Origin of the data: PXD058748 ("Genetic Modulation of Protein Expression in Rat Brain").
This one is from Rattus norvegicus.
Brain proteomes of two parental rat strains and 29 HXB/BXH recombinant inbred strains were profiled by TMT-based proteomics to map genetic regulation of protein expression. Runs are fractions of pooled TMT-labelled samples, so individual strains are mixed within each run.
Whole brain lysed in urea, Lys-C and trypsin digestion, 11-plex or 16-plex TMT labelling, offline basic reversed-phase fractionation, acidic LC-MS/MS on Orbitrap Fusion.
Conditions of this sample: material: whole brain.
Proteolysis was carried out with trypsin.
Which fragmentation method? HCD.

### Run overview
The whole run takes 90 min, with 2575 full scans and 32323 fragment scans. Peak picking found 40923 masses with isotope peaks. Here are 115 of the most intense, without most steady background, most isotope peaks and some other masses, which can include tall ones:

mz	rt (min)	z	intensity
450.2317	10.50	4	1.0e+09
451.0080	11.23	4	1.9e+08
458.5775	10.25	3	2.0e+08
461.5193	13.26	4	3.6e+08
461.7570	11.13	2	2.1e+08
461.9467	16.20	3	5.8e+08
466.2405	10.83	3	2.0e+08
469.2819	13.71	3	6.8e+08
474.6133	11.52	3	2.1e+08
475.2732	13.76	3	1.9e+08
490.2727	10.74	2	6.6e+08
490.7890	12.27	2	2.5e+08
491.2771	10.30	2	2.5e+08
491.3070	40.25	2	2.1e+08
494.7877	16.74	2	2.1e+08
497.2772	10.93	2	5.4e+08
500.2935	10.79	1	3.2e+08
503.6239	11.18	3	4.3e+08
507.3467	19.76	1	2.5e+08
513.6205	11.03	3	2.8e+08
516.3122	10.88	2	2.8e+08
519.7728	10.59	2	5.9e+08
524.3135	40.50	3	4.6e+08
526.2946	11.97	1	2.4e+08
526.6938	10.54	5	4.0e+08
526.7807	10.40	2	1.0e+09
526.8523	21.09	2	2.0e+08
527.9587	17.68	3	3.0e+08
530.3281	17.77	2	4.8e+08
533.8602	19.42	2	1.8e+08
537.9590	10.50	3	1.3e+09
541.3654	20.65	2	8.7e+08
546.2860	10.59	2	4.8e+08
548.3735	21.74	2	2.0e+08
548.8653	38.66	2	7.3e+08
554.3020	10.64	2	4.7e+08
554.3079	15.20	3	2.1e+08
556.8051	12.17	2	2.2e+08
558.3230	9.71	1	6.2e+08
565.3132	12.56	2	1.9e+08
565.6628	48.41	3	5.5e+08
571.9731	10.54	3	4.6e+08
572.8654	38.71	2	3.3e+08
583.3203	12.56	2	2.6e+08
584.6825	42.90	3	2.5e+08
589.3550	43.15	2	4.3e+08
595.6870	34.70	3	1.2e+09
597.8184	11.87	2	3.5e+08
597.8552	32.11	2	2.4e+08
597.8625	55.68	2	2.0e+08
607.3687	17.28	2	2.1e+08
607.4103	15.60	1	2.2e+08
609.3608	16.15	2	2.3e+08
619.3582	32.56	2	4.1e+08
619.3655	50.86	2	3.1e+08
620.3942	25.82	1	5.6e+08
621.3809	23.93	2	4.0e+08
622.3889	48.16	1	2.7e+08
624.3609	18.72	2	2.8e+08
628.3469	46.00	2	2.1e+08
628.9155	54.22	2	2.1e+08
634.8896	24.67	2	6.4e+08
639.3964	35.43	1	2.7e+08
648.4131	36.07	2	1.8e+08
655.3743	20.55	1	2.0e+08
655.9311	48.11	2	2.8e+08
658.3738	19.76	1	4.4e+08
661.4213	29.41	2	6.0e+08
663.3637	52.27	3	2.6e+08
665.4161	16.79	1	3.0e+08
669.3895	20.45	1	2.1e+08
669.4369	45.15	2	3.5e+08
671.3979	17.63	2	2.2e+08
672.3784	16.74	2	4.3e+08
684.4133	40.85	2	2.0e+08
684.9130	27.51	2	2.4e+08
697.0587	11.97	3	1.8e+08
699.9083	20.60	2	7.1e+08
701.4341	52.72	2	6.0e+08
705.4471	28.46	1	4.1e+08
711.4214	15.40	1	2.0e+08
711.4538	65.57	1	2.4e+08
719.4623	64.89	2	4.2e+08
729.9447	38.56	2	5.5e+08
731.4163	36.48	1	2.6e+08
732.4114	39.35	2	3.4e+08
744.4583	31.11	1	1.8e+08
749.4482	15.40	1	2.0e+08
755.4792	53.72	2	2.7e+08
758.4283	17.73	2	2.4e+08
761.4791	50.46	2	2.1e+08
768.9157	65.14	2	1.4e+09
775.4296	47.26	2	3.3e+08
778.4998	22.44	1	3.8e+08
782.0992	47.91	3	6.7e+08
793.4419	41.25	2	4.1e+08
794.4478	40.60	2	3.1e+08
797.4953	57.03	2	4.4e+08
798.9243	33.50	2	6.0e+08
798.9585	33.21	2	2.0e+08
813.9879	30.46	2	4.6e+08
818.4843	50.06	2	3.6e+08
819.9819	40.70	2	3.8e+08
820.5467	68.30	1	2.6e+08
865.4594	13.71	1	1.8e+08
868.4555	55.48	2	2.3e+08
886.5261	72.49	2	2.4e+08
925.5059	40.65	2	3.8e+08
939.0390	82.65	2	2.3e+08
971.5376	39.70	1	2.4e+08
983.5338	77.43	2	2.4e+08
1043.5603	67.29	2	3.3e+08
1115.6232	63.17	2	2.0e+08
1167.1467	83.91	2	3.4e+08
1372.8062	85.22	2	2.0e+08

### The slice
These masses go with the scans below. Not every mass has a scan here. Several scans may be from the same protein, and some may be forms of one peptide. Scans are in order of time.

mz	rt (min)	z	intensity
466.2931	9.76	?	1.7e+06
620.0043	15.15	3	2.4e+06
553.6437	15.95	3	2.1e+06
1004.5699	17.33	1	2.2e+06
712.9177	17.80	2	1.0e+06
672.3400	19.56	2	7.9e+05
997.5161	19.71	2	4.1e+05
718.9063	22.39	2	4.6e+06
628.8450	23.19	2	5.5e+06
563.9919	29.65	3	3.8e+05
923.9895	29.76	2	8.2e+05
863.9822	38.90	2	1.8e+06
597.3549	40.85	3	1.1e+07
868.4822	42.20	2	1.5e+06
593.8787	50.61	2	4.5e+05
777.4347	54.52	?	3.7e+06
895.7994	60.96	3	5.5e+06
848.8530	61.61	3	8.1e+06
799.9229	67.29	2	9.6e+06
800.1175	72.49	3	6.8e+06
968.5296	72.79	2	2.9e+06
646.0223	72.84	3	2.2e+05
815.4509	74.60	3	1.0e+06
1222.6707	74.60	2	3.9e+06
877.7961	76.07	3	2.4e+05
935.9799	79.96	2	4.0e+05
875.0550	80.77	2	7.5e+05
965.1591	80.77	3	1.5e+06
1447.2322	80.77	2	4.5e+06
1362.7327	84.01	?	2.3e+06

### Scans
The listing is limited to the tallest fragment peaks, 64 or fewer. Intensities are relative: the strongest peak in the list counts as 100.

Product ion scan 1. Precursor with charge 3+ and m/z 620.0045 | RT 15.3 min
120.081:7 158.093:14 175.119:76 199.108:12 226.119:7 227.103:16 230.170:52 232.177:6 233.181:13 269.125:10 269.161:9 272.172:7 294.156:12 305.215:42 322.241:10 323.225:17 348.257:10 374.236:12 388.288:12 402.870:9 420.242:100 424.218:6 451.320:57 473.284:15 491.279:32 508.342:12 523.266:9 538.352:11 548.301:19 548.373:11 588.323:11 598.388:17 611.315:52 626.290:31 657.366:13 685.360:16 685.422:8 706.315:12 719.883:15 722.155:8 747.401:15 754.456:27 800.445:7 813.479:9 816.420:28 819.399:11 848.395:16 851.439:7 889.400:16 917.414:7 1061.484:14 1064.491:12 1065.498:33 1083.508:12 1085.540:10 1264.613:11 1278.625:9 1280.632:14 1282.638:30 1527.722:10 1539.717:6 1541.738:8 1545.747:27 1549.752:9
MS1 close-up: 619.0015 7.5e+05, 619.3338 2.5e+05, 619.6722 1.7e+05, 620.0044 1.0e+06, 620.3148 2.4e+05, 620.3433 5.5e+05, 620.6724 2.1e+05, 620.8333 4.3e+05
Interpreted peaks:
| m/z | ion |
|---|---|
| 451.320 | y1 +K[TMTpro] |
| 598.388 | y2 +F |
| 813.479 | y4 +NT |
| 719.883 | y10 2+ |
| 420.242 | b1 +[TMTpro]-D |
| 491.279 | b2 +A |
| 523.266 | b7 2+ |
| 226.119 | internal-APG |
| 120.081 | imm F |
| 305.215 | intact tag |
First choice: [TMTpro]-DAPGREDNTFK[TMTpro] [confident, 99%]
From: Myelin basic protein (Mbp, A0A8L2QCF0)

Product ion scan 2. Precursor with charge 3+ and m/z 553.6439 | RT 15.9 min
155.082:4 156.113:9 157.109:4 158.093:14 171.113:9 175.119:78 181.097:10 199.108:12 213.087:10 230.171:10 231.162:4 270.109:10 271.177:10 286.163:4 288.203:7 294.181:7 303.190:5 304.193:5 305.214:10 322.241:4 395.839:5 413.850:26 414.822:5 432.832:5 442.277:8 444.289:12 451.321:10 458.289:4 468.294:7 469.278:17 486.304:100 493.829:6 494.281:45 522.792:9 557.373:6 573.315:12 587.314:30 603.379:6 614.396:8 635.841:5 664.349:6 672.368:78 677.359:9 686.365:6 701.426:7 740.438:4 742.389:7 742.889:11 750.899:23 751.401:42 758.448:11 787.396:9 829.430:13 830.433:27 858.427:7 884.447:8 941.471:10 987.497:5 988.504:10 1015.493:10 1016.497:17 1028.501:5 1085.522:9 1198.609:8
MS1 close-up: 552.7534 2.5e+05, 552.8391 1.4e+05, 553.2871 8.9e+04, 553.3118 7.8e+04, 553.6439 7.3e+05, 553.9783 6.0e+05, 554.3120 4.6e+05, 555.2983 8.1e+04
Interpreted peaks:
| m/z | ion |
|---|---|
| 175.119 | y1 +R |
| 288.203 | y2 +I |
| 486.304 | y4 +PT |
| 672.368 | y6 +GE |
| 787.396 | y7 +D |
| 884.447 | y8 +P |
| 941.471 | y9 +G |
| 1028.501 | y10 +S |
| 1085.522 | y11 +G |
| 1198.609 | y12 +L |
| 231.162 | b1 2+ +[TMTpro]-R |
| 494.281 | b7 2+ |
| 522.792 | b8 2+ +G |
| 587.314 | b9 2+ +E |
| 635.841 | b10 2+ +P |
| 686.365 | b11 2+ +T |
| 157.109 | y1-H2O |
| 158.093 | y1-NH3 |
| 271.177 | y2-NH3 |
| 468.294 | y4-H2O |
| 469.278 | y4-NH3 |
| 557.373 | b2-NH3 |
| 614.396 | b3-NH3 |
| 701.426 | b4-NH3 |
| 758.448 | b5-NH3 |
| 677.359 | b11-H2O 2+ |
| 155.082 | internal-GP |
| 171.113 | internal-LG |
| 181.097 | internal-PT-H2O |
| 199.108 | internal-PT |
| 213.087 | internal-PD |
| 270.109 | internal-GPD |
| 305.214 | intact tag |
First choice: [TMTpro]-RLGSGPDGEPTIR [confident, 99%]
From: Protein kinase C gamma type (Prkcg, P63319)

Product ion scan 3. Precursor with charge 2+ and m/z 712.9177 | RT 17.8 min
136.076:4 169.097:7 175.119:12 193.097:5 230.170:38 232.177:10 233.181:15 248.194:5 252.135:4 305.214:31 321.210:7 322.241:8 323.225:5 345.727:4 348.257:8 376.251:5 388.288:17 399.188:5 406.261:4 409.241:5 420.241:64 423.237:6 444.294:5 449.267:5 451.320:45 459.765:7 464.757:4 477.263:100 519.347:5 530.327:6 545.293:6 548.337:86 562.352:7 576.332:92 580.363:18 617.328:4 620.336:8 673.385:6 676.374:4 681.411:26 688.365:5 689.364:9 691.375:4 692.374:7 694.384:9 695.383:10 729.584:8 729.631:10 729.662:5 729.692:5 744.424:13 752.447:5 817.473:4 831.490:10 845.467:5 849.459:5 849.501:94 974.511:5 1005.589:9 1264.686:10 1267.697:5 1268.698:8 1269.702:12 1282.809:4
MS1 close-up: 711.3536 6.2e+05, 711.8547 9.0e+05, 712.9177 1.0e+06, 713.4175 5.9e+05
Interpreted peaks:
| m/z | ion |
|---|---|
| 451.320 | y1 +K[TMTpro] |
| 580.363 | y2 +E |
| 681.411 | y3 +T |
| 752.447 | y4 +A |
| 849.501 | y5 +P |
| 1005.589 | y7 +GV |
| 420.241 | b1 +[TMTpro]-D |
| 477.263 | b2 +G |
| 576.332 | b3 +V |
| 673.385 | b4 +P |
| 744.424 | b5 +A |
| 845.467 | b6 +T |
| 974.511 | b7 +E |
| 562.352 | y2-H2O |
| 831.490 | y5-H2O |
| 449.267 | a2 |
| 548.337 | a3 |
| 817.473 | a6 |
| 169.097 | internal-PA |
| 399.188 | internal-PATE |
| 305.214 | intact tag |
First choice: [TMTpro]-DGVPATEK[TMTpro] [confident, 99%]
From: Vascular endothelial growth factor receptor 1 (Flt1, P53767)

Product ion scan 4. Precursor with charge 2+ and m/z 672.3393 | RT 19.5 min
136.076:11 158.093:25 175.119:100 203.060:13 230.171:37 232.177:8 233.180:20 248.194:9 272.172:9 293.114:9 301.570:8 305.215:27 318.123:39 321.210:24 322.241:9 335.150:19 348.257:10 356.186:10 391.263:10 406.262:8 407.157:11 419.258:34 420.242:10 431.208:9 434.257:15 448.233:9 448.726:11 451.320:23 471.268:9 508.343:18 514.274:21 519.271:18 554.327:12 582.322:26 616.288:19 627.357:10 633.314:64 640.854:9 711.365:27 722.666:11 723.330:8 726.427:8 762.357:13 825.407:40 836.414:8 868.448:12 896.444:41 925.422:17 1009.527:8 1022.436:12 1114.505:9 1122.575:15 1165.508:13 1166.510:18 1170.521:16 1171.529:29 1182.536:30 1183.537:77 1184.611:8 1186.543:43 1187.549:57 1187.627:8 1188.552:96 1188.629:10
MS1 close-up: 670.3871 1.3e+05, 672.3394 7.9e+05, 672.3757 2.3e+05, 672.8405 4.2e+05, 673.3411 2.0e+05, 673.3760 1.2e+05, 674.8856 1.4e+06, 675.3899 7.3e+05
Interpreted peaks:
| m/z | ion |
|---|---|
| 175.119 | y1 +R |
| 335.150 | y2 +C[Carbamidomethyl] |
| 448.233 | y3 +L |
| 519.271 | y4 +A |
| 633.314 | y5 +N |
| 762.357 | y6 +E |
| 925.422 | y7 +Y |
| 419.258 | b1 +[TMTpro]-N |
| 582.322 | b2 +Y |
| 711.365 | b3 +E |
| 825.407 | b4 +N |
| 896.444 | b5 +A |
| 1009.527 | b6 +L |
| 158.093 | y1-NH3 |
| 318.123 | y2-NH3 |
| 431.208 | y3-NH3 |
| 616.288 | y5-NH3 |
| 391.263 | a1 |
| 554.327 | a2 |
| 868.448 | a5 |
| 407.157 | internal-YEN |
| 136.076 | imm Y |
| 305.215 | intact tag |
First choice: [TMTpro]-NYENALC[Carbamidomethyl]R [confident, 99%]
From: Cytochrome c oxidase assembly protein COX19 (Cox19, D3ZIS5)

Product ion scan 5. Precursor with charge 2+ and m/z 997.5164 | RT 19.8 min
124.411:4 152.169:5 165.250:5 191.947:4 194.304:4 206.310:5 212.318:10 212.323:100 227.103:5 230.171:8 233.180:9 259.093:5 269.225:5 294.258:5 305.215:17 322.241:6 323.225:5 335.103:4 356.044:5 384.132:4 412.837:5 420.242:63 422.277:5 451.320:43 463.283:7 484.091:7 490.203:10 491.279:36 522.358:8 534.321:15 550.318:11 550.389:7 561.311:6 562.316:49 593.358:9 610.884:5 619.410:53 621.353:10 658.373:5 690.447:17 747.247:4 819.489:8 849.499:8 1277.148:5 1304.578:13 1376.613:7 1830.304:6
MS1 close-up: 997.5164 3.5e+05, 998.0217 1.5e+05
Interpreted peaks:
| m/z | ion |
|---|---|
| 451.320 | y1 +K[TMTpro] |
| 522.358 | y2 +A |
| 619.410 | y3 +P |
| 690.447 | y4 +A |
| 819.489 | y5 +E |
| 420.242 | b1 +[TMTpro]-D |
| 491.279 | b2 +A |
| 562.316 | b3 +A |
| 1304.578 | b9 |
| 463.283 | a2 |
| 534.321 | a3 |
| 227.103 | internal-PE |
| 259.093 | internal-EE |
| 305.215 | intact tag |
First choice: [TMTpro]-DAAPEEEEEAPAK[TMTpro] [confident, 99%]
From: Methionine synthase reductase (Mtrr, Q498R1)

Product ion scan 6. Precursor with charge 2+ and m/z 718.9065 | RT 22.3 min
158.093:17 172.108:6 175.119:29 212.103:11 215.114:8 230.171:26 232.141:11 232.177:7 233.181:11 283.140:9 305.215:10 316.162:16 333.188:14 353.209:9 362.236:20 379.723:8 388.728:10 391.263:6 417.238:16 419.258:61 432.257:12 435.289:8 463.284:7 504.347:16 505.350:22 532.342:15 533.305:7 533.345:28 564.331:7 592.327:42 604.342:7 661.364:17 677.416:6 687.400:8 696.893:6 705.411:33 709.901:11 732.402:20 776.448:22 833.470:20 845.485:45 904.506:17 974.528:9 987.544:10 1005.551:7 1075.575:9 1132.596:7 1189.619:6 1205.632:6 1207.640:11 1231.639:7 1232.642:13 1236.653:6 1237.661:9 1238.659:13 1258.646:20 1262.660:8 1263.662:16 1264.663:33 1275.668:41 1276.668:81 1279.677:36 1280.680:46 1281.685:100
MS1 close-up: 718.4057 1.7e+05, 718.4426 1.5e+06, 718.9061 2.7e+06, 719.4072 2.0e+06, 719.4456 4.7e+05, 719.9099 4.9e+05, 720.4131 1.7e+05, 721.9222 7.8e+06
Interpreted peaks:
| m/z | ion |
|---|---|
| 175.119 | y1 +R |
| 232.141 | y2 +G |
| 333.188 | y3 +T |
| 432.257 | y4 +V |
| 533.305 | y5 +T |
| 604.342 | y6 +A |
| 661.364 | y7 +G |
| 732.402 | y8 +A |
| 845.485 | y9 +L |
| 974.528 | y10 +E |
| 1075.575 | y11 +T |
| 362.236 | b1 +[TMTpro]-G |
| 463.284 | b2 +T |
| 592.327 | b3 +E |
| 705.411 | b4 +L |
| 776.448 | b5 +A |
| 833.470 | b6 +G |
| 904.506 | b7 +A |
| 1005.551 | b8 +T |
| 158.093 | y1-NH3 |
| 215.114 | y2-NH3 |
| 316.162 | y3-NH3 |
| 687.400 | b4-H2O |
| 987.544 | b8-H2O |
| 435.289 | a2 |
| 564.331 | a3 |
| 677.416 | a4 |
| 709.901 | precursor-H2O 2+ |
| 305.215 | intact tag |
First choice: [TMTpro]-GTELAGATVTGR [confident, 99%]
From: Solute carrier family 22 member 23 (Slc22a23, Q9QZG1)

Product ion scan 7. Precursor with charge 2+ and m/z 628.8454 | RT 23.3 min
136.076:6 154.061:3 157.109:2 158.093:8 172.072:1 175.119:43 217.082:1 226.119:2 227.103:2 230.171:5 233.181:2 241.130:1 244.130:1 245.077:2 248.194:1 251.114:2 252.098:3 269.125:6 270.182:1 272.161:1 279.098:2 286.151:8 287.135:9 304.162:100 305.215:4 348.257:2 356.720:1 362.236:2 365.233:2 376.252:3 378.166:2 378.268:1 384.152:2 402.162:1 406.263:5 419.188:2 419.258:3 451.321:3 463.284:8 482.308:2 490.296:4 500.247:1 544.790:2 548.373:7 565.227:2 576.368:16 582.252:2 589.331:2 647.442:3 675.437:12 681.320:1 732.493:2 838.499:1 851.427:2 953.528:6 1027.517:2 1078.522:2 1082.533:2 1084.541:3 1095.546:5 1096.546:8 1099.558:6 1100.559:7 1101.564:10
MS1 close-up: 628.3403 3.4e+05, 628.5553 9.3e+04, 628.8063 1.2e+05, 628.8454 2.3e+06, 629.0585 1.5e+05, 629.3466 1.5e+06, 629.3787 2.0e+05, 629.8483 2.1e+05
Interpreted peaks:
| m/z | ion |
|---|---|
| 175.119 | y1 +R |
| 304.162 | y2 +E |
| 419.188 | y3 +D |
| 582.252 | y4 +Y |
| 681.320 | y5 +V |
| 851.427 | y7 +GL |
| 406.263 | b1 +[TMTpro]-T |
| 463.284 | b2 +G |
| 576.368 | b3 +L |
| 675.437 | b4 +V |
| 838.499 | b5 +Y |
| 953.528 | b6 +D |
| 157.109 | y1-H2O |
| 158.093 | y1-NH3 |
| 286.151 | y2-H2O |
| 287.135 | y2-NH3 |
| 402.162 | y3-NH3 |
| 565.227 | y4-NH3 |
| 378.268 | a1 |
| 548.373 | a3 |
| 647.442 | a4 |
| 217.082 | internal-DE-CO |
| 245.077 | internal-DE |
| 270.182 | internal-GLV |
| 279.098 | internal-YD |
| 378.166 | internal-VYD |
| 136.076 | imm Y |
| 305.215 | intact tag |
First choice: [TMTpro]-TGLVYDER [confident, 99%]
From: Protein deacetylase HDAC6 (Hdac6, A0A8I6GM68)

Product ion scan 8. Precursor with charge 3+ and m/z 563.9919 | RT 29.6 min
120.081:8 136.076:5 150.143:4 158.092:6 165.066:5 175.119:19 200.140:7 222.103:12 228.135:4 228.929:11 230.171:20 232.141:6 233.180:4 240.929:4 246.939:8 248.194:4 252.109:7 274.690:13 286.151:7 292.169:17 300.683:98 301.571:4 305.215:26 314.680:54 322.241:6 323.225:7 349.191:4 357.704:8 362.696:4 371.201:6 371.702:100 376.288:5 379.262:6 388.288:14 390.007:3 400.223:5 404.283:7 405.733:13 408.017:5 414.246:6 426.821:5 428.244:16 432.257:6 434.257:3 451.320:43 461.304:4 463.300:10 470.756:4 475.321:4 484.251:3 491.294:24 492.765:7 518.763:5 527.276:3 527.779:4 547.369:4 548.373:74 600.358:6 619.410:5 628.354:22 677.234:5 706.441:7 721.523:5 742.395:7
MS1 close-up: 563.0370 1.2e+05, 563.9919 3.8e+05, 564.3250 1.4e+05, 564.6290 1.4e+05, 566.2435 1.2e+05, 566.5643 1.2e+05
Interpreted peaks:
| m/z | ion |
|---|---|
| 451.320 | y1 +K[TMTpro] |
| 548.373 | y2 +P |
| 274.690 | y2 2+ |
| 619.410 | y3 +A |
| 706.441 | y4 +S |
| 491.294 | b1 +[TMTpro]-W |
| 628.354 | b2 +H |
| 314.680 | b2 2+ |
| 742.395 | b3 +N |
| 371.702 | b3 2+ |
| 428.244 | b4 2+ +L |
| 492.765 | b5 2+ +E |
| 362.696 | b3-H2O 2+ |
| 484.251 | b5-NH3 2+ |
| 527.276 | b6-H2O 2+ |
| 463.300 | a1 |
| 600.358 | a2 |
| 200.140 | internal-NL-CO |
| 228.135 | internal-NL |
| 252.109 | internal-HN |
| 305.215 | intact tag |
| 527.779 | b6-H2O 2+ isotope |
First choice: [TMTpro]-WHNLESAPK[TMTpro] [confident, 99%]
From: Kelch-like protein 11 (Klhl11, D3ZPJ1)

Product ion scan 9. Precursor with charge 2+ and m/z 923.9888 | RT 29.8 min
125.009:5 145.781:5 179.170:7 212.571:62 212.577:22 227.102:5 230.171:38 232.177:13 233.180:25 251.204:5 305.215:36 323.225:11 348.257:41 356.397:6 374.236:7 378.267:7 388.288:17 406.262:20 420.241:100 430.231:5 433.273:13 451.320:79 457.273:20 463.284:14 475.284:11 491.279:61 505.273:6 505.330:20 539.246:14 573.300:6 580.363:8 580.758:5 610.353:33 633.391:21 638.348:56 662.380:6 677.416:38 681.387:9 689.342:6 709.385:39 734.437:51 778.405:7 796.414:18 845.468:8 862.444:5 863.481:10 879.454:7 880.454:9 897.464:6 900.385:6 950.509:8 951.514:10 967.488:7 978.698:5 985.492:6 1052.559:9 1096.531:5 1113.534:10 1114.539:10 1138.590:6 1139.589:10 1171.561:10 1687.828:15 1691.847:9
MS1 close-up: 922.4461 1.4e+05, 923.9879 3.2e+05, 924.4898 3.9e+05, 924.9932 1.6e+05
Interpreted peaks:
| m/z | ion |
|---|---|
| 451.320 | y1 +K[TMTpro] |
| 580.363 | y2 +E |
| 677.416 | y3 +P |
| 734.437 | y4 +G |
| 863.481 | y5 +E |
| 950.509 | y6 +S |
| 1138.590 | y8 +ST |
| 420.241 | b1 +[TMTpro]-D |
| 491.279 | b2 +A |
| 638.348 | b3 +F |
| 709.385 | b4 +A |
| 796.414 | b5 +S |
| 897.464 | b6 +T |
| 1113.534 | b8 +SE |
| 845.468 | y5-H2O |
| 778.405 | b5-H2O |
| 879.454 | b6-H2O |
| 463.284 | a2 |
| 610.353 | a3 |
| 681.387 | a4 |
| 227.102 | internal-PE |
| 305.215 | intact tag |
| 1114.539 | b8 isotope |
First choice: [TMTpro]-DAFASTSEGPEK[TMTpro] [confident, 99%]
From: Family with sequence similarity 169, member A (Fam169a, A0A8I6G2A6)

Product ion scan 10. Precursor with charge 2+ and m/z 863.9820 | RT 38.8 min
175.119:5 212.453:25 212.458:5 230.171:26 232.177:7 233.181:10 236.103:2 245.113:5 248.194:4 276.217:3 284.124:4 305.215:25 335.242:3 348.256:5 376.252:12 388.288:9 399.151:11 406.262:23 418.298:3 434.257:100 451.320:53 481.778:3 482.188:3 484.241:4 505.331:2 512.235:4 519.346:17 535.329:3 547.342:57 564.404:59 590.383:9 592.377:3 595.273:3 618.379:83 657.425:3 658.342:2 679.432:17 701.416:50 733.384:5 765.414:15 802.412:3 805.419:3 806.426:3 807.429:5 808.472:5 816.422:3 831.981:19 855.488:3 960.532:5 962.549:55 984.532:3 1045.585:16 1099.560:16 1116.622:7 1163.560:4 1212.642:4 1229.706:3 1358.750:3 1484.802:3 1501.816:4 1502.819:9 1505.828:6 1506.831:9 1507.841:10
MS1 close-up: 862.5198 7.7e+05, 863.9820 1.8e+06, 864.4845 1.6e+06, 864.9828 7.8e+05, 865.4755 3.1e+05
Interpreted peaks:
| m/z | ion |
|---|---|
| 451.320 | y1 +K[TMTpro] |
| 564.404 | y2 +L |
| 679.432 | y3 +D |
| 808.472 | y4 +E |
| 962.549 | y6 +PG |
| 481.778 | y6 2+ |
| 434.257 | b1 +[TMTpro]-E |
| 547.342 | b2 +L |
| 618.379 | b3 +A |
| 765.414 | b4 +M[Oxidation] |
| 1163.560 | b8 |
| 1045.585 | y7-CH4SO |
| 1116.622 | y8-CH4SO |
| 1229.706 | y9-CH4SO |
| 701.416 | b4-CH4SO |
| 855.488 | b6-CH4SO |
| 984.532 | b7-CH4SO |
| 1099.560 | b8-CH4SO |
| 1212.642 | b9-CH4SO |
| 406.262 | a1 |
| 519.346 | a2 |
| 590.383 | a3 |
| 831.981 | precursor-CH4SO 2+ |
| 284.124 | internal-PGE |
| 399.151 | internal-PGED |
| 512.235 | internal-PGEDL |
| 305.215 | intact tag |
First choice: [TMTpro]-ELAM[Oxidation]PGEDLK[TMTpro] [confident, 99%]
From: Elongation factor Tu, mitochondrial (Tufm, P85834)

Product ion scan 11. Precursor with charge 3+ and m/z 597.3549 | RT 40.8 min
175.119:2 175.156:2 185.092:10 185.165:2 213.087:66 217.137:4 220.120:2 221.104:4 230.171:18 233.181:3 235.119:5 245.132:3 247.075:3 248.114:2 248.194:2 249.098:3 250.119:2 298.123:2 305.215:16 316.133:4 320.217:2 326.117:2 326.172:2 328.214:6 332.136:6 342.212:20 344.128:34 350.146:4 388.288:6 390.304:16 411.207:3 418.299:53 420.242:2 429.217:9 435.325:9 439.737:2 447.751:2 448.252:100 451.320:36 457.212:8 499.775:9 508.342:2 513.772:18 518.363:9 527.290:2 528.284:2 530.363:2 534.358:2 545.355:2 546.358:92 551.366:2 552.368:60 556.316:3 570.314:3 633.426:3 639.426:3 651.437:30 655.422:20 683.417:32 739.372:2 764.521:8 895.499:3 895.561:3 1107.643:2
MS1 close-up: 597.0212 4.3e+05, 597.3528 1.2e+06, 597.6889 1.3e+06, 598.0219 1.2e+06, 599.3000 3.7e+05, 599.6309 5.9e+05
Interpreted peaks:
| m/z | ion |
|---|---|
| 451.320 | y1 +K[TMTpro] |
| 552.368 | y2 +T |
| 651.437 | y3 +V |
| 764.521 | y4 +L |
| 895.561 | y5 +M |
| 1107.643 | y7 +PD |
| 418.299 | b1 +[TMTpro]-L |
| 546.358 | b2 +Q |
| 683.417 | b3 +H |
| 342.212 | b3 2+ |
| 895.499 | b5 +PD |
| 448.252 | b5 2+ |
| 513.772 | b6 2+ +M |
| 570.314 | b7 2+ +L |
| 534.358 | y2-H2O |
| 633.426 | y3-H2O |
| 439.737 | b5-NH3 2+ |
| 390.304 | a1 |
| 518.363 | a2 |
| 655.422 | a3 |
| 185.092 | internal-PD-CO |
| 213.087 | internal-PD |
| 217.137 | internal-ML-CO |
| 235.119 | internal-HP |
| 245.132 | internal-ML |
| 247.075 | internal-DM |
| 344.128 | internal-PDM |
| 350.146 | internal-HPD |
| 457.212 | internal-PDML |
| 305.215 | intact tag |
First choice: [TMTpro]-LQHPDMLVTK[TMTpro] [confident, 99%]
From: Isoform L of Band 4.1-like protein 1 (Epb41l1, Q9WTP0-2) (or a close relative)

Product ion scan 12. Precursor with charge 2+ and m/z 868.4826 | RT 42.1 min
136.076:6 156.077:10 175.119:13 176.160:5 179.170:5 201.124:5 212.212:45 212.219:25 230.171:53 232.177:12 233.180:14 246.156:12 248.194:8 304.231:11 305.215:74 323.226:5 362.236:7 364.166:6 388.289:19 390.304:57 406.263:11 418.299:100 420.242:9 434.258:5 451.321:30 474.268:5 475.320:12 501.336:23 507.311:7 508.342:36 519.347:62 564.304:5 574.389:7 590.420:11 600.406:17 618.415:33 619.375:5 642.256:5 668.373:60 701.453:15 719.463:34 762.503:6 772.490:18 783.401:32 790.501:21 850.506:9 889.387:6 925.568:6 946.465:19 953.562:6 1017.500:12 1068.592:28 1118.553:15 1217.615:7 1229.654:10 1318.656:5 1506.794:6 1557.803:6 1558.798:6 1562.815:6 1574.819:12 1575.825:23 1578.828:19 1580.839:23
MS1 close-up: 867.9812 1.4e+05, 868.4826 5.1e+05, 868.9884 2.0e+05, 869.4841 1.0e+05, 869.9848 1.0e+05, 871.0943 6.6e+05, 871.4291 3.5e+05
Interpreted peaks:
| m/z | ion |
|---|---|
| 451.321 | y1 +K[TMTpro] |
| 508.342 | y2 +G |
| 668.373 | y3 +C[Carbamidomethyl] |
| 783.401 | y4 +D |
| 946.465 | y5 +Y |
| 1017.500 | y6 +A |
| 1118.553 | y7 +T |
| 1217.615 | y8 +V |
| 1318.656 | y9 +T |
| 418.299 | b1 +[TMTpro]-L |
| 519.347 | b2 +T |
| 618.415 | b3 +V |
| 719.463 | b4 +T |
| 790.501 | b5 +A |
| 953.562 | b6 +Y |
| 1068.592 | b7 +D |
| 501.336 | b2-H2O |
| 600.406 | b3-H2O |
| 701.453 | b4-H2O |
| 772.490 | b5-H2O |
| 390.304 | a1 |
| 590.420 | a3 |
| 762.503 | a5 |
| 925.568 | a6 |
| 201.124 | internal-TV |
| 136.076 | imm Y |
| 305.215 | intact tag |
First choice: [TMTpro]-LTVTAYDC[Carbamidomethyl]GK[TMTpro] [confident, 99%]
From: Calsyntenin-1 (Clstn1, Q6Q0N0)

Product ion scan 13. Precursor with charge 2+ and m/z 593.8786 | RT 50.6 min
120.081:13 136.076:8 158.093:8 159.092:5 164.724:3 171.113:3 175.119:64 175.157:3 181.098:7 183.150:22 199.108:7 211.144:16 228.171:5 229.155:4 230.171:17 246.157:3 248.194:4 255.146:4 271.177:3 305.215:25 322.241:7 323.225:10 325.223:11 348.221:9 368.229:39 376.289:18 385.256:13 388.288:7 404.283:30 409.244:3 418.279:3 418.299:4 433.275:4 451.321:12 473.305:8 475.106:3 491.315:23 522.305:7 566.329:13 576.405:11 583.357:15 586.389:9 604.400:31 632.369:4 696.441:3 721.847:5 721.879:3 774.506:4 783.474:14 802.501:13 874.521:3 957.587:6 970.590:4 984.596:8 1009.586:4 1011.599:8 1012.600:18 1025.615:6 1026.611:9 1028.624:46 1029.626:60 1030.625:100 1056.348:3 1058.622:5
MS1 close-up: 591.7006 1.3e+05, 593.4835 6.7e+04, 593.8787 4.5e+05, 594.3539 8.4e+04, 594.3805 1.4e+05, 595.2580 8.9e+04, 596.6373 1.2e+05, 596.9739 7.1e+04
Interpreted peaks:
| m/z | ion |
|---|---|
| 175.119 | y1 +R |
| 385.256 | y3 +PL |
| 583.357 | y5 +PT |
| 696.441 | y6 +L |
| 783.474 | y7 +S |
| 404.283 | b1 +[TMTpro]-V |
| 491.315 | b2 +S |
| 604.400 | b3 +L |
| 802.501 | b5 +PT |
| 158.093 | y1-NH3 |
| 271.177 | y2-NH3 |
| 368.229 | y3-NH3 |
| 566.329 | y5-NH3 |
| 473.305 | b2-H2O |
| 586.389 | b3-H2O |
| 376.289 | a1 |
| 576.405 | a3 |
| 774.506 | a5 |
| 409.244 | internal-LPTP |
| 305.215 | intact tag |
First choice: [TMTpro]-VSLPTPLR [confident, 98%]
From: 8-oxo-dGDP phosphatase NUDT18 (Nudt18, Q641Y7)

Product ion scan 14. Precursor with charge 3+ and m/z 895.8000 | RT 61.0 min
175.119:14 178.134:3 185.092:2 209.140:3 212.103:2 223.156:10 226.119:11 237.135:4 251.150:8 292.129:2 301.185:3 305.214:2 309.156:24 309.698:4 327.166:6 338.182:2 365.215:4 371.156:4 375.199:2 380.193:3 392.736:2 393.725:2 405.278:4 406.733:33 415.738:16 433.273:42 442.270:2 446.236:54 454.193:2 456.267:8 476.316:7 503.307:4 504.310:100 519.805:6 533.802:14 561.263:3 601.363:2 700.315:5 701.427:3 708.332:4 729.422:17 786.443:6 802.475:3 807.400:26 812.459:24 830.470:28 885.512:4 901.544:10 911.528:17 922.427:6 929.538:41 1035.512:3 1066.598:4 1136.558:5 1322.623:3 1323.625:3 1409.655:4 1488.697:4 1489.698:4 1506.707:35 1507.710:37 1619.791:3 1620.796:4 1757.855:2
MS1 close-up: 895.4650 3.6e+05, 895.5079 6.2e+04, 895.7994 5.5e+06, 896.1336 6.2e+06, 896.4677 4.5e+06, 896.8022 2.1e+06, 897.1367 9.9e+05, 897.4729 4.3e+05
Interpreted peaks:
| m/z | ion |
|---|---|
| 175.119 | y1 +R |
| 375.199 | y3 +AE |
| 446.236 | y4 +A |
| 561.263 | y5 +D |
| 708.332 | y6 +F |
| 807.400 | y7 +V |
| 922.427 | y8 +D |
| 1035.512 | y9 +L |
| 1136.558 | y10 +T |
| 1322.623 | y12 +GE |
| 1409.655 | y13 +S |
| 1506.707 | y14 +P |
| 1619.791 | y15 +L |
| 433.273 | b1 +[TMTpro]-Q |
| 504.310 | b2 +A |
| 601.363 | b3 +P |
| 729.422 | b4 +Q |
| 830.470 | b5 +T |
| 929.538 | b6 +V |
| 1066.598 | b7 +H |
| 533.802 | b7 2+ |
| 1488.697 | y14-H2O |
| 812.459 | b5-H2O |
| 911.528 | b6-H2O |
| 405.278 | a1 |
| 476.316 | a2 |
| 701.427 | a4 |
| 802.475 | a5 |
| 901.544 | a6 |
| 185.092 | internal-PS |
| 209.140 | internal-VH-CO |
| 223.156 | internal-HL-CO |
| 226.119 | internal-PQ |
| 237.135 | internal-VH |
| 251.150 | internal-HL |
| 309.156 | internal-PQT-H2O |
| 327.166 | internal-PQT |
| 338.182 | internal-TVH |
| 371.156 | internal-PSGE |
| 305.214 | intact tag |
| 1323.625 | y12 isotope |
| 1489.698 | y14-H2O isotope |
| 1507.710 | y14 isotope |
| 1620.796 | y15 isotope |
First choice: [TMTpro]-QAPQTVHLPSGETLDVFDAAER [confident, 99%]
From: Cytoplasmic aconitate hydratase (Aco1, Q63270)

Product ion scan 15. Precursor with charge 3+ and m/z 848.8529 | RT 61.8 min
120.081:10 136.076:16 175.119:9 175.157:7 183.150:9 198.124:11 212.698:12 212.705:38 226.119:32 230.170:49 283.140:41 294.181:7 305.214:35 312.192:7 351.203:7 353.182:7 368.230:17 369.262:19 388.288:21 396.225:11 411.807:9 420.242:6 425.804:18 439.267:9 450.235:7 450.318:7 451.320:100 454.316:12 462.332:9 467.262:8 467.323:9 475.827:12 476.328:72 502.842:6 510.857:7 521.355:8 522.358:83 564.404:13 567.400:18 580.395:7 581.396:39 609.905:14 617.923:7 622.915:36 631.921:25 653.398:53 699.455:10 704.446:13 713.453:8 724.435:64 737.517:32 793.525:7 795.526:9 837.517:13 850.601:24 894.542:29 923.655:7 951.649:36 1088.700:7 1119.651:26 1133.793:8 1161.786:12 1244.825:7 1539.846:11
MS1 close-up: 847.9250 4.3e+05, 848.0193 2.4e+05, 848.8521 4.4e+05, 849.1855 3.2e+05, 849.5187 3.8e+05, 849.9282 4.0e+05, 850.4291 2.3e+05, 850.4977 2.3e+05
Interpreted peaks:
| m/z | ion |
|---|---|
| 451.320 | y1 +K[TMTpro] |
| 522.358 | y2 +A |
| 653.398 | y3 +M |
| 724.435 | y4 +A |
| 837.517 | y5 +L |
| 894.542 | y6 +G |
| 1119.651 | y8 +PQ |
| 737.517 | b1 +[TMTpro]-K[TMTpro] |
| 369.262 | b1 2+ |
| 850.601 | b2 +L |
| 425.804 | b2 2+ |
| 951.649 | b3 +T |
| 476.328 | b3 2+ |
| 1161.786 | b5 +PI |
| 581.396 | b5 2+ |
| 631.921 | b6 2+ +T |
| 713.453 | b7 2+ +Y |
| 467.323 | b3-H2O 2+ |
| 1244.825 | b6-H2O |
| 622.915 | b6-H2O 2+ |
| 704.446 | b7-H2O 2+ |
| 923.655 | a3 |
| 1133.793 | a5 |
| 198.124 | internal-PQ-CO |
| 226.119 | internal-PQ |
| 283.140 | internal-PQG |
| 294.181 | internal-LTP-H2O |
| 312.192 | internal-LTP |
| 396.225 | internal-PQGL |
| 467.262 | internal-PQGLA |
| 136.076 | imm Y |
| 305.214 | intact tag |
First choice: [TMTpro]-K[TMTpro]LTPITYPQGLAMAK[TMTpro] [confident, 99%]
From: Ras-related C3 botulinum toxin substrate 1 (Rac1, Q6RUV5)

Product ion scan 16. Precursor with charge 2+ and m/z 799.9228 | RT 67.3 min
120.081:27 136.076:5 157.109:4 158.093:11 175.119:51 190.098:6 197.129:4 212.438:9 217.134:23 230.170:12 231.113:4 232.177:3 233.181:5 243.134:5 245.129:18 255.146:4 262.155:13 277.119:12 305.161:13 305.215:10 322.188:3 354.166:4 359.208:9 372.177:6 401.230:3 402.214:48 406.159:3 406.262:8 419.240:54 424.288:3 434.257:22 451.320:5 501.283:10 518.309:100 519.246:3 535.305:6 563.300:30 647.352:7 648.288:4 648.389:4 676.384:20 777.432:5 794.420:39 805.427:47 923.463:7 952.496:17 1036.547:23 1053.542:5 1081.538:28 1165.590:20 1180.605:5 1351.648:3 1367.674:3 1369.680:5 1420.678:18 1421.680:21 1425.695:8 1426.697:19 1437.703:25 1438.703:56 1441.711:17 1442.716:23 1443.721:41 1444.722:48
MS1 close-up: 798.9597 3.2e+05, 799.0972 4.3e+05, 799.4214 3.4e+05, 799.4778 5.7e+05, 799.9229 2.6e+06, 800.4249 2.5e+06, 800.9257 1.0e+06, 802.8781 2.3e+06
Interpreted peaks:
| m/z | ion |
|---|---|
| 175.119 | y1 +R |
| 322.188 | y2 +F |
| 419.240 | y3 +P |
| 518.309 | y4 +V |
| 647.352 | y5 +E |
| 794.420 | y6 +F |
| 923.463 | y7 +E |
| 1036.547 | y8 +L |
| 1165.590 | y9 +E |
| 434.257 | b1 +[TMTpro]-E |
| 563.300 | b2 +E |
| 676.384 | b3 +L |
| 805.427 | b4 +E |
| 952.496 | b5 +F |
| 1081.538 | b6 +E |
| 1180.605 | b7 +V |
| 157.109 | y1-H2O |
| 158.093 | y1-NH3 |
| 305.161 | y2-NH3 |
| 401.230 | y3-H2O |
| 402.214 | y3-NH3 |
| 501.283 | y4-NH3 |
| 406.262 | a1 |
| 535.305 | a2 |
| 648.389 | a3 |
| 777.432 | a4 |
| 1053.542 | a6 |
| 197.129 | internal-VP |
| 217.134 | internal-PF-CO |
| 243.134 | internal-EL |
| 245.129 | internal-PF |
| 277.119 | internal-EF |
| 354.166 | internal-ELE-H2O |
| 372.177 | internal-ELE |
| 406.159 | internal-EFE |
| 519.246 | internal-ELEF |
| 120.081 | imm F |
| 305.215 | intact tag |
First choice: [TMTpro]-EELEFEVPFR [confident, 99%]
From: FACT complex subunit (Supt16h, D4A4J0)

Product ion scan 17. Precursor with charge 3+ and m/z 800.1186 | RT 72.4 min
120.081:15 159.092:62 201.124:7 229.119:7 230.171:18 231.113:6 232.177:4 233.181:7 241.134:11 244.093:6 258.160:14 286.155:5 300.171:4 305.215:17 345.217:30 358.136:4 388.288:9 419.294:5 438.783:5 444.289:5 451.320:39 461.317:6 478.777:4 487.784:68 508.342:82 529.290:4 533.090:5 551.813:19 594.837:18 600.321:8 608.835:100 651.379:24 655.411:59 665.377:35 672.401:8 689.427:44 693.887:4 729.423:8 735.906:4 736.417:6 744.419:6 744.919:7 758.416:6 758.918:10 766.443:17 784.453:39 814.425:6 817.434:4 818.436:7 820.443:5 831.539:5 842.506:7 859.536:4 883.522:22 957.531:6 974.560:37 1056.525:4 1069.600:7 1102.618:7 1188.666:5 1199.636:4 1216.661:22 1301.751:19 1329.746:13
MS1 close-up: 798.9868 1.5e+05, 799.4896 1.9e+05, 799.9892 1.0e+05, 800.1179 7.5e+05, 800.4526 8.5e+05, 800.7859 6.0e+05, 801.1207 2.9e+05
Interpreted peaks:
| m/z | ion |
|---|---|
| 451.320 | y1 +K[TMTpro] |
| 508.342 | y2 +G |
| 655.411 | y3 +F |
| 784.453 | y4 +E |
| 883.522 | y5 +V |
| 1069.600 | y6 +W |
| 461.317 | b1 +[TMTpro]-R |
| 689.427 | b3 +LD |
| 345.217 | b3 2+ |
| 859.536 | b5 +GI |
| 974.560 | b6 +D |
| 487.784 | b6 2+ |
| 1102.618 | b7 +Q |
| 551.813 | b7 2+ |
| 1216.661 | b8 +N |
| 608.835 | b8 2+ |
| 1329.746 | b9 +L |
| 665.377 | b9 2+ |
| 758.416 | b10 2+ +W |
| 766.443 | y4-H2O |
| 818.436 | y11-NH3 2+ |
| 672.401 | b3-NH3 |
| 729.423 | b4-NH3 |
| 842.506 | b5-NH3 |
| 957.531 | b6-NH3 |
| 478.777 | b6-H2O 2+ |
| 1199.636 | b8-NH3 |
| 600.321 | b8-NH3 2+ |
| 831.539 | a5 |
| 1188.666 | a8 |
| 1301.751 | a9 |
| 201.124 | internal-LD-CO |
| 229.119 | internal-LD |
| 244.093 | internal-DQ |
| 258.160 | internal-WV-CO |
| 286.155 | internal-WV |
| 300.171 | internal-LW |
| 358.136 | internal-DQN |
| 120.081 | imm F |
| 159.092 | imm W |
| 305.215 | intact tag |
| 758.918 | b10 2+ isotope |
First choice: [TMTpro]-RLDGIDQNLWVEFGK[TMTpro] [confident, 99%]
From: Kynurenine--oxoglutarate transaminase 1 (Kyat1, Q08415)

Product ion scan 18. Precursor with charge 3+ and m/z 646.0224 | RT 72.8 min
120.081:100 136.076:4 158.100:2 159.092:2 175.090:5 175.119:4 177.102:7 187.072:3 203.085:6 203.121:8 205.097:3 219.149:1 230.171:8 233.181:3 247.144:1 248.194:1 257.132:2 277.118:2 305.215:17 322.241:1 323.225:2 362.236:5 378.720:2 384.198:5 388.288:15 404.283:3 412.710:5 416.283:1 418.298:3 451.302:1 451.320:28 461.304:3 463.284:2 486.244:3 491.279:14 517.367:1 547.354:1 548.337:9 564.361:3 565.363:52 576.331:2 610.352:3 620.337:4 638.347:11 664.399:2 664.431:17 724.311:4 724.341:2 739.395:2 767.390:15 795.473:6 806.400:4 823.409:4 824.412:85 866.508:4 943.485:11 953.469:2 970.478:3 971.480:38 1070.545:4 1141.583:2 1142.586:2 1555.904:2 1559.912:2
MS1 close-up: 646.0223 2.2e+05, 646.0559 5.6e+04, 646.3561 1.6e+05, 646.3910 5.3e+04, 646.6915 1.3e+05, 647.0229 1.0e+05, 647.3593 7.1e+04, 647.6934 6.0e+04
Interpreted peaks:
| m/z | ion |
|---|---|
| 451.320 | y1 +K[TMTpro] |
| 565.363 | y2 +N |
| 664.431 | y3 +V |
| 795.473 | y4 +M |
| 866.508 | y5 +A |
| 362.236 | b1 +[TMTpro]-G |
| 491.279 | b2 +E |
| 638.347 | b3 +F |
| 767.390 | b4 +E |
| 824.412 | b5 +G |
| 971.480 | b6 +F |
| 1070.545 | b7 +V |
| 1141.583 | b8 +A |
| 547.354 | y2-H2O |
| 548.337 | y2-NH3 |
| 620.337 | b3-H2O |
| 806.400 | b5-H2O |
| 953.469 | b6-H2O |
| 463.284 | a2 |
| 610.352 | a3 |
| 739.395 | a4 |
| 943.485 | a6 |
| 175.090 | internal-AM-CO |
| 177.102 | internal-GF-CO |
| 187.072 | internal-EG |
| 203.085 | internal-AM |
| 205.097 | internal-GF |
| 219.149 | internal-FV-CO |
| 247.144 | internal-FV |
| 277.118 | internal-EF |
| 120.081 | imm F |
| 305.215 | intact tag |
| 1142.586 | b8 isotope |
First choice: [TMTpro]-GEFEGFVAMVNK[TMTpro] [confident, 99%]
From: Dipeptidyl peptidase 3 (Dpp3, O55096)

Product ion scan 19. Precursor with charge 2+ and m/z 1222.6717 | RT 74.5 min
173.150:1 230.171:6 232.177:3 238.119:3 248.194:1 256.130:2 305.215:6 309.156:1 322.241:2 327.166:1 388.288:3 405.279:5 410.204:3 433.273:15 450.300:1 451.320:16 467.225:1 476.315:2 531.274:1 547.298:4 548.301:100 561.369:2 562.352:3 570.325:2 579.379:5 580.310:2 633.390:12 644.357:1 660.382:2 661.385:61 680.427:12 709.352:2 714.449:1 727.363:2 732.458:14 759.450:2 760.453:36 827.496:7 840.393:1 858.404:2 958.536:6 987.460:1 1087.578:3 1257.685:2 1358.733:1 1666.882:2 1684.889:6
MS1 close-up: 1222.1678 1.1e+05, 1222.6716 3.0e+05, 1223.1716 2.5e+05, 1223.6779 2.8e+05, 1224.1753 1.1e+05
Interpreted peaks:
| m/z | ion |
|---|---|
| 451.320 | y1 +K[TMTpro] |
| 579.379 | y2 +Q |
| 680.427 | y3 +T |
| 827.496 | y4 +F |
| 958.536 | y5 +M |
| 1087.578 | y6 +E |
| 1257.685 | y8 +GL |
| 1358.733 | y9 +T |
| 1684.889 | y13 |
| 433.273 | b1 +[TMTpro]-Q |
| 548.301 | b2 +D |
| 661.385 | b3 +L |
| 760.453 | b4 +V |
| 561.369 | y2-H2O |
| 562.352 | y2-NH3 |
| 1666.882 | y13-H2O |
| 531.274 | b2-NH3 |
| 644.357 | b3-NH3 |
| 405.279 | a1 |
| 633.390 | a3 |
| 732.458 | a4 |
| 238.119 | internal-PGT-H2O |
| 256.130 | internal-PGT |
| 327.166 | internal-PGTA |
| 305.215 | intact tag |
First choice: [TMTpro]-QDLVPGTATGLEMFTQK[TMTpro] [confident, 99%]
From: Isoform L of Band 4.1-like protein 1 (Epb41l1, Q9WTP0-2) (or a close relative)

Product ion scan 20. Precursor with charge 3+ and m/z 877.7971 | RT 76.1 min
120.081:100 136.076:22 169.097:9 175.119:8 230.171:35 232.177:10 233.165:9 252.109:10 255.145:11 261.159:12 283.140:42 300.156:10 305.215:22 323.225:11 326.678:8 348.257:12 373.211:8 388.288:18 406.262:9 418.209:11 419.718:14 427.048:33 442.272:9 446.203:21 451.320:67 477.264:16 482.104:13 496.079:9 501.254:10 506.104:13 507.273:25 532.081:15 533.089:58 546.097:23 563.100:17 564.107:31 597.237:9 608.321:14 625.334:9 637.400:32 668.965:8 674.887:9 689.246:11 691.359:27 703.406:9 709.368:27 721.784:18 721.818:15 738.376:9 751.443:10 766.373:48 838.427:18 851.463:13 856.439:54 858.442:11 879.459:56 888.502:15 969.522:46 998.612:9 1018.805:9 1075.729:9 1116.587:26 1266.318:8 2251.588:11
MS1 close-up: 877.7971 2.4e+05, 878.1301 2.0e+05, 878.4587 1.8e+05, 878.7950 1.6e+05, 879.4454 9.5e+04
Interpreted peaks:
| m/z | ion |
|---|---|
| 451.320 | y1 +K[TMTpro] |
| 637.400 | y2 +W |
| 751.443 | y3 +N |
| 888.502 | y4 +H |
| 507.273 | b2 +[TMTpro]-SD |
| 608.321 | b3 +T |
| 709.368 | b4 +T |
| 856.439 | b5 +F |
| 969.522 | b6 +L |
| 1116.587 | b7 +F |
| 691.359 | b4-H2O |
| 838.427 | b5-H2O |
| 120.081 | imm F |
| 305.215 | intact tag |
First choice: [TMTpro]-SDTTFLFLVGQDDHNWK[TMTpro] [confident, 99%]
From: Acyl-coenzyme A thioesterase 1 (Acot1, O88267) (or a close relative)

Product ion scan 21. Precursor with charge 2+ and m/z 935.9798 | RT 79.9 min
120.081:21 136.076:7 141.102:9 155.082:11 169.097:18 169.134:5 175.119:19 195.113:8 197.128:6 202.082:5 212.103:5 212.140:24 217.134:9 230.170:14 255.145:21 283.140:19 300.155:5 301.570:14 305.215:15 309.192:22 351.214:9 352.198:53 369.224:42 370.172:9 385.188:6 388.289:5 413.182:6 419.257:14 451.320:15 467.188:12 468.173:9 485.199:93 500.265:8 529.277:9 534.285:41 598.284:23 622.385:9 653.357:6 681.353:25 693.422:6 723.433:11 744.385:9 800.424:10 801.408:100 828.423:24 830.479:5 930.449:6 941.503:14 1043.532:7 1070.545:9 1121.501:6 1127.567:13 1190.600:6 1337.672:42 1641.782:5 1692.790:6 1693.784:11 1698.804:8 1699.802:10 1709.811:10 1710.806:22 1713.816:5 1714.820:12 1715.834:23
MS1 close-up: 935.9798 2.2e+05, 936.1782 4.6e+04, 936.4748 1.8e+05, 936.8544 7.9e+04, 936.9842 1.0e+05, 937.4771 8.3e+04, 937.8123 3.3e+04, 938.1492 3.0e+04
Interpreted peaks:
| m/z | ion |
|---|---|
| 175.119 | y1 +R |
| 369.224 | y3 +PP |
| 500.265 | y4 +M |
| 744.385 | y6 +PF |
| 801.408 | y7 +G |
| 930.449 | y8 +E |
| 1043.532 | y9 +L |
| 1190.600 | y10 +F |
| 1337.672 | y11 +F |
| 419.257 | b1 +[TMTpro]-N |
| 534.285 | b2 +D |
| 681.353 | b3 +F |
| 828.423 | b4 +F |
| 941.503 | b5 +L |
| 1070.545 | b6 +E |
| 1127.567 | b7 +G |
| 255.145 | y2-NH3 |
| 351.214 | y3-H2O |
| 352.198 | y3-NH3 |
| 653.357 | a3 |
| 800.424 | a4 |
| 155.082 | internal-GP |
| 195.113 | internal-PP |
| 300.155 | internal-LEG |
| 120.081 | imm F |
| 305.215 | intact tag |
First choice: [TMTpro]-NDFFLEGPFMPPR [confident, 99%]
From: Eukaryotic translation initiation factor 4 gamma 2 (Eif4g2, A0ABZ3NNC4)

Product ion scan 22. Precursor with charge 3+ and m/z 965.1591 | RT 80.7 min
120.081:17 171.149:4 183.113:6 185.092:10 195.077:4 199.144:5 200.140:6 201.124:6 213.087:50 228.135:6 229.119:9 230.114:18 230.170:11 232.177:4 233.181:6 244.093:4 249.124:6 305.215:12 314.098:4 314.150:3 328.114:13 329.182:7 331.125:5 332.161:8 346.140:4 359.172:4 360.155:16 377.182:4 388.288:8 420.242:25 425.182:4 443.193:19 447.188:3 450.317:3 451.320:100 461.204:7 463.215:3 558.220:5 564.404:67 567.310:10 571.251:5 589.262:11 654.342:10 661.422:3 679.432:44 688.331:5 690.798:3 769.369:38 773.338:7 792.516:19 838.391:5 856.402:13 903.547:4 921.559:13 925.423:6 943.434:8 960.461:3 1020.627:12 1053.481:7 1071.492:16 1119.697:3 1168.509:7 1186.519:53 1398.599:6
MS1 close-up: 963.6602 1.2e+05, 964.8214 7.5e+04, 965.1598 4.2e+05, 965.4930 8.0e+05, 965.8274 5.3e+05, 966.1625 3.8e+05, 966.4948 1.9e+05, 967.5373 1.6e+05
Interpreted peaks:
| m/z | ion |
|---|---|
| 451.320 | y1 +K[TMTpro] |
| 564.404 | y2 +L |
| 679.432 | y3 +D |
| 792.516 | y4 +L |
| 921.559 | y5 +E |
| 1020.627 | y6 +V |
| 1119.697 | y7 +V |
| 420.242 | b1 +[TMTpro]-D |
| 567.310 | b2 +F |
| 654.342 | b3 +S |
| 769.369 | b4 +D |
| 856.402 | b5 +S |
| 943.434 | b6 +S |
| 1071.492 | b7 +Q |
| 1186.519 | b8 +D |
| 1398.599 | b10 +PD |
| 661.422 | y3-H2O |
| 903.547 | y5-H2O |
| 838.391 | b5-H2O |
| 925.423 | b6-H2O |
| 1053.481 | b7-H2O |
| 1168.509 | b8-H2O |
| 171.149 | internal-VV-CO |
| 185.092 | internal-DP-CO |
| 199.144 | internal-VV |
| 200.140 | internal-QV-CO |
| 201.124 | internal-VE-CO |
| 213.087 | internal-DP |
| 228.135 | internal-QV |
| 229.119 | internal-VE |
| 230.114 | internal-TQ |
| 244.093 | internal-QD |
| 249.124 | internal-FT |
| 328.114 | internal-DPD |
| 329.182 | internal-TQV |
| 331.125 | internal-SQD |
| 359.172 | internal-FTQ-H2O |
| 360.155 | internal-PDF |
| 377.182 | internal-FTQ |
| 461.204 | internal-PDFT |
| 589.262 | internal-PDFTQ |
| 688.331 | internal-PDFTQV |
| 120.081 | imm F |
| 305.215 | intact tag |
First choice: [TMTpro]-DFSDSSQDPDFTQVVELDLK[TMTpro] [confident, 99%]
From: Cytoplasmic aconitate hydratase (Aco1, Q63270)

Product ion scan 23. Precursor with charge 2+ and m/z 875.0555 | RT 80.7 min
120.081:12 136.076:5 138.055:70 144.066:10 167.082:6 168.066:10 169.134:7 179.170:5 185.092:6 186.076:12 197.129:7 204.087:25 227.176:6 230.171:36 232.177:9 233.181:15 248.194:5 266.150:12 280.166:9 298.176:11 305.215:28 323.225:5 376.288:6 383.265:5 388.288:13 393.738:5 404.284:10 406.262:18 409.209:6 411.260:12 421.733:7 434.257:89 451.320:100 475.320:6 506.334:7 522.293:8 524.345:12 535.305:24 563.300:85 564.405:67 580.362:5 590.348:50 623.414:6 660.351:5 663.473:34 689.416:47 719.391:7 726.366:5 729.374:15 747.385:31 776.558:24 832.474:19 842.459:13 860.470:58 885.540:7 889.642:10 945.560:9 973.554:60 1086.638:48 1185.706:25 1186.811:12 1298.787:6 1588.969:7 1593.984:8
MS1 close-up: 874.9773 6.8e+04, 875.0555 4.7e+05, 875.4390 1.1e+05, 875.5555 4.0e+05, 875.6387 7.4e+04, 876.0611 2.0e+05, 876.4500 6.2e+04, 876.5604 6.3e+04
Interpreted peaks:
| m/z | ion |
|---|---|
| 451.320 | y1 +K[TMTpro] |
| 564.405 | y2 +L |
| 663.473 | y3 +V |
| 776.558 | y4 +L |
| 889.642 | y5 +L |
| 1186.811 | y8 +PSL |
| 434.257 | b1 +[TMTpro]-E |
| 563.300 | b2 +E |
| 660.351 | b3 +P |
| 747.385 | b4 +S |
| 860.470 | b5 +L |
| 973.554 | b6 +L |
| 1086.638 | b7 +L |
| 1185.706 | b8 +V |
| 1298.787 | b9 +L |
| 729.374 | b4-H2O |
| 842.459 | b5-H2O |
| 406.262 | a1 |
| 535.305 | a2 |
| 719.391 | a4 |
| 832.474 | a5 |
| 945.560 | a6 |
| 167.082 | internal-PS-H2O |
| 185.092 | internal-PS |
| 227.176 | internal-LL |
| 280.166 | internal-PSL-H2O |
| 298.176 | internal-PSL |
| 411.260 | internal-PSLL |
| 524.345 | internal-PSLLL |
| 623.414 | internal-PSLLLV |
| 305.215 | intact tag |
First choice: [TMTpro]-EEPSLLLVLK[TMTpro] [confident, 99%]
From: Inositol hexakisphosphate and diphosphoinositol-pentakisphosphate kinase (Ppip5k2, A0ABK0LQY2)

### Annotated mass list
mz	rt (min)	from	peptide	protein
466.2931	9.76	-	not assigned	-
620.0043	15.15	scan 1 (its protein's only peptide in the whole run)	[TMTpro]-DAPGREDNTFK[TMTpro]	Mbp (rests on one peptide)
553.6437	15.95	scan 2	[TMTpro]-RLGSGPDGEPTIR	Prkcg
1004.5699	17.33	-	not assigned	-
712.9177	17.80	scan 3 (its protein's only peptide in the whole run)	[TMTpro]-DGVPATEK[TMTpro]	Flt1 (rests on one peptide)
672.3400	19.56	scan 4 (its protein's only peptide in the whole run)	[TMTpro]-NYENALC[Carbamidomethyl]R	Cox19 (rests on one peptide)
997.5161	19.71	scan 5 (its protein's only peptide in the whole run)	[TMTpro]-DAAPEEEEEAPAK[TMTpro]	Mtrr (rests on one peptide)
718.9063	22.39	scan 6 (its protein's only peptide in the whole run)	[TMTpro]-GTELAGATVTGR	Slc22a23 (rests on one peptide)
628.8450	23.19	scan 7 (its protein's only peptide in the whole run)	[TMTpro]-TGLVYDER	Hdac6 (rests on one peptide)
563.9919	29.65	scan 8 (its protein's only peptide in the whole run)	[TMTpro]-WHNLESAPK[TMTpro]	Klhl11 (rests on one peptide)
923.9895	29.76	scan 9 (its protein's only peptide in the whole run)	[TMTpro]-DAFASTSEGPEK[TMTpro]	Fam169a (rests on one peptide)
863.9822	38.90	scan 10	[TMTpro]-ELAM[Oxidation]PGEDLK[TMTpro]	Tufm
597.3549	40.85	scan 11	[TMTpro]-LQHPDMLVTK[TMTpro]	Epb41l1 (or a close relative)
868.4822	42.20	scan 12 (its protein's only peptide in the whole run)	[TMTpro]-LTVTAYDC[Carbamidomethyl]GK[TMTpro]	Clstn1 (rests on one peptide)
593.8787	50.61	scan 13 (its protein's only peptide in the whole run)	[TMTpro]-VSLPTPLR	Nudt18 (rests on one peptide)
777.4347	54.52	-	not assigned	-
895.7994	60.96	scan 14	[TMTpro]-QAPQTVHLPSGETLDVFDAAER	Aco1
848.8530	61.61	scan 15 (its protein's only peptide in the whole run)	[TMTpro]-K[TMTpro]LTPITYPQGLAMAK[TMTpro]	Rac1 (rests on one peptide)
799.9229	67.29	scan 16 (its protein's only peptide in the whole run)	[TMTpro]-EELEFEVPFR	Supt16h (rests on one peptide)
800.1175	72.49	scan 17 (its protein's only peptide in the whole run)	[TMTpro]-RLDGIDQNLWVEFGK[TMTpro]	Kyat1 (rests on one peptide)
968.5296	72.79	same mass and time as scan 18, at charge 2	[TMTpro]-GEFEGFVAMVNK[TMTpro]	Dpp3
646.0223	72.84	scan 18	[TMTpro]-GEFEGFVAMVNK[TMTpro]	Dpp3
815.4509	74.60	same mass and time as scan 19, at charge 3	[TMTpro]-QDLVPGTATGLEMFTQK[TMTpro]	Epb41l1 (or a close relative)
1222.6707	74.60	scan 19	[TMTpro]-QDLVPGTATGLEMFTQK[TMTpro]	Epb41l1 (or a close relative)
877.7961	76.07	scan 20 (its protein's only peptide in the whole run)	[TMTpro]-SDTTFLFLVGQDDHNWK[TMTpro]	Acot1 (or a close relative) (rests on one peptide)
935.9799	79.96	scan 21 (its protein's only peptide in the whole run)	[TMTpro]-NDFFLEGPFMPPR	Eif4g2 (rests on one peptide)
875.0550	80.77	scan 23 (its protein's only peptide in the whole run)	[TMTpro]-EEPSLLLVLK[TMTpro]	Ppip5k2 (rests on one peptide)
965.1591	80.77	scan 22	[TMTpro]-DFSDSSQDPDFTQVVELDLK[TMTpro]	Aco1
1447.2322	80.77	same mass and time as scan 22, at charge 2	[TMTpro]-DFSDSSQDPDFTQVVELDLK[TMTpro]	Aco1
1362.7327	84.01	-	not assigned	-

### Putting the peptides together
- Scans 11 and 19: 2 peptides of Isoform L of Band 4.1-like protein 1 (Epb41l1, Q9WTP0-2). These scans cover residues 566-582 and 1521-1530 of its 1551 residues. Each could also come from a close relative.
- Scans 14 and 22: 2 peptides of Cytoplasmic aconitate hydratase (Aco1, Q63270). These scans cover residues 345-364 and 737-758 of its 889 residues.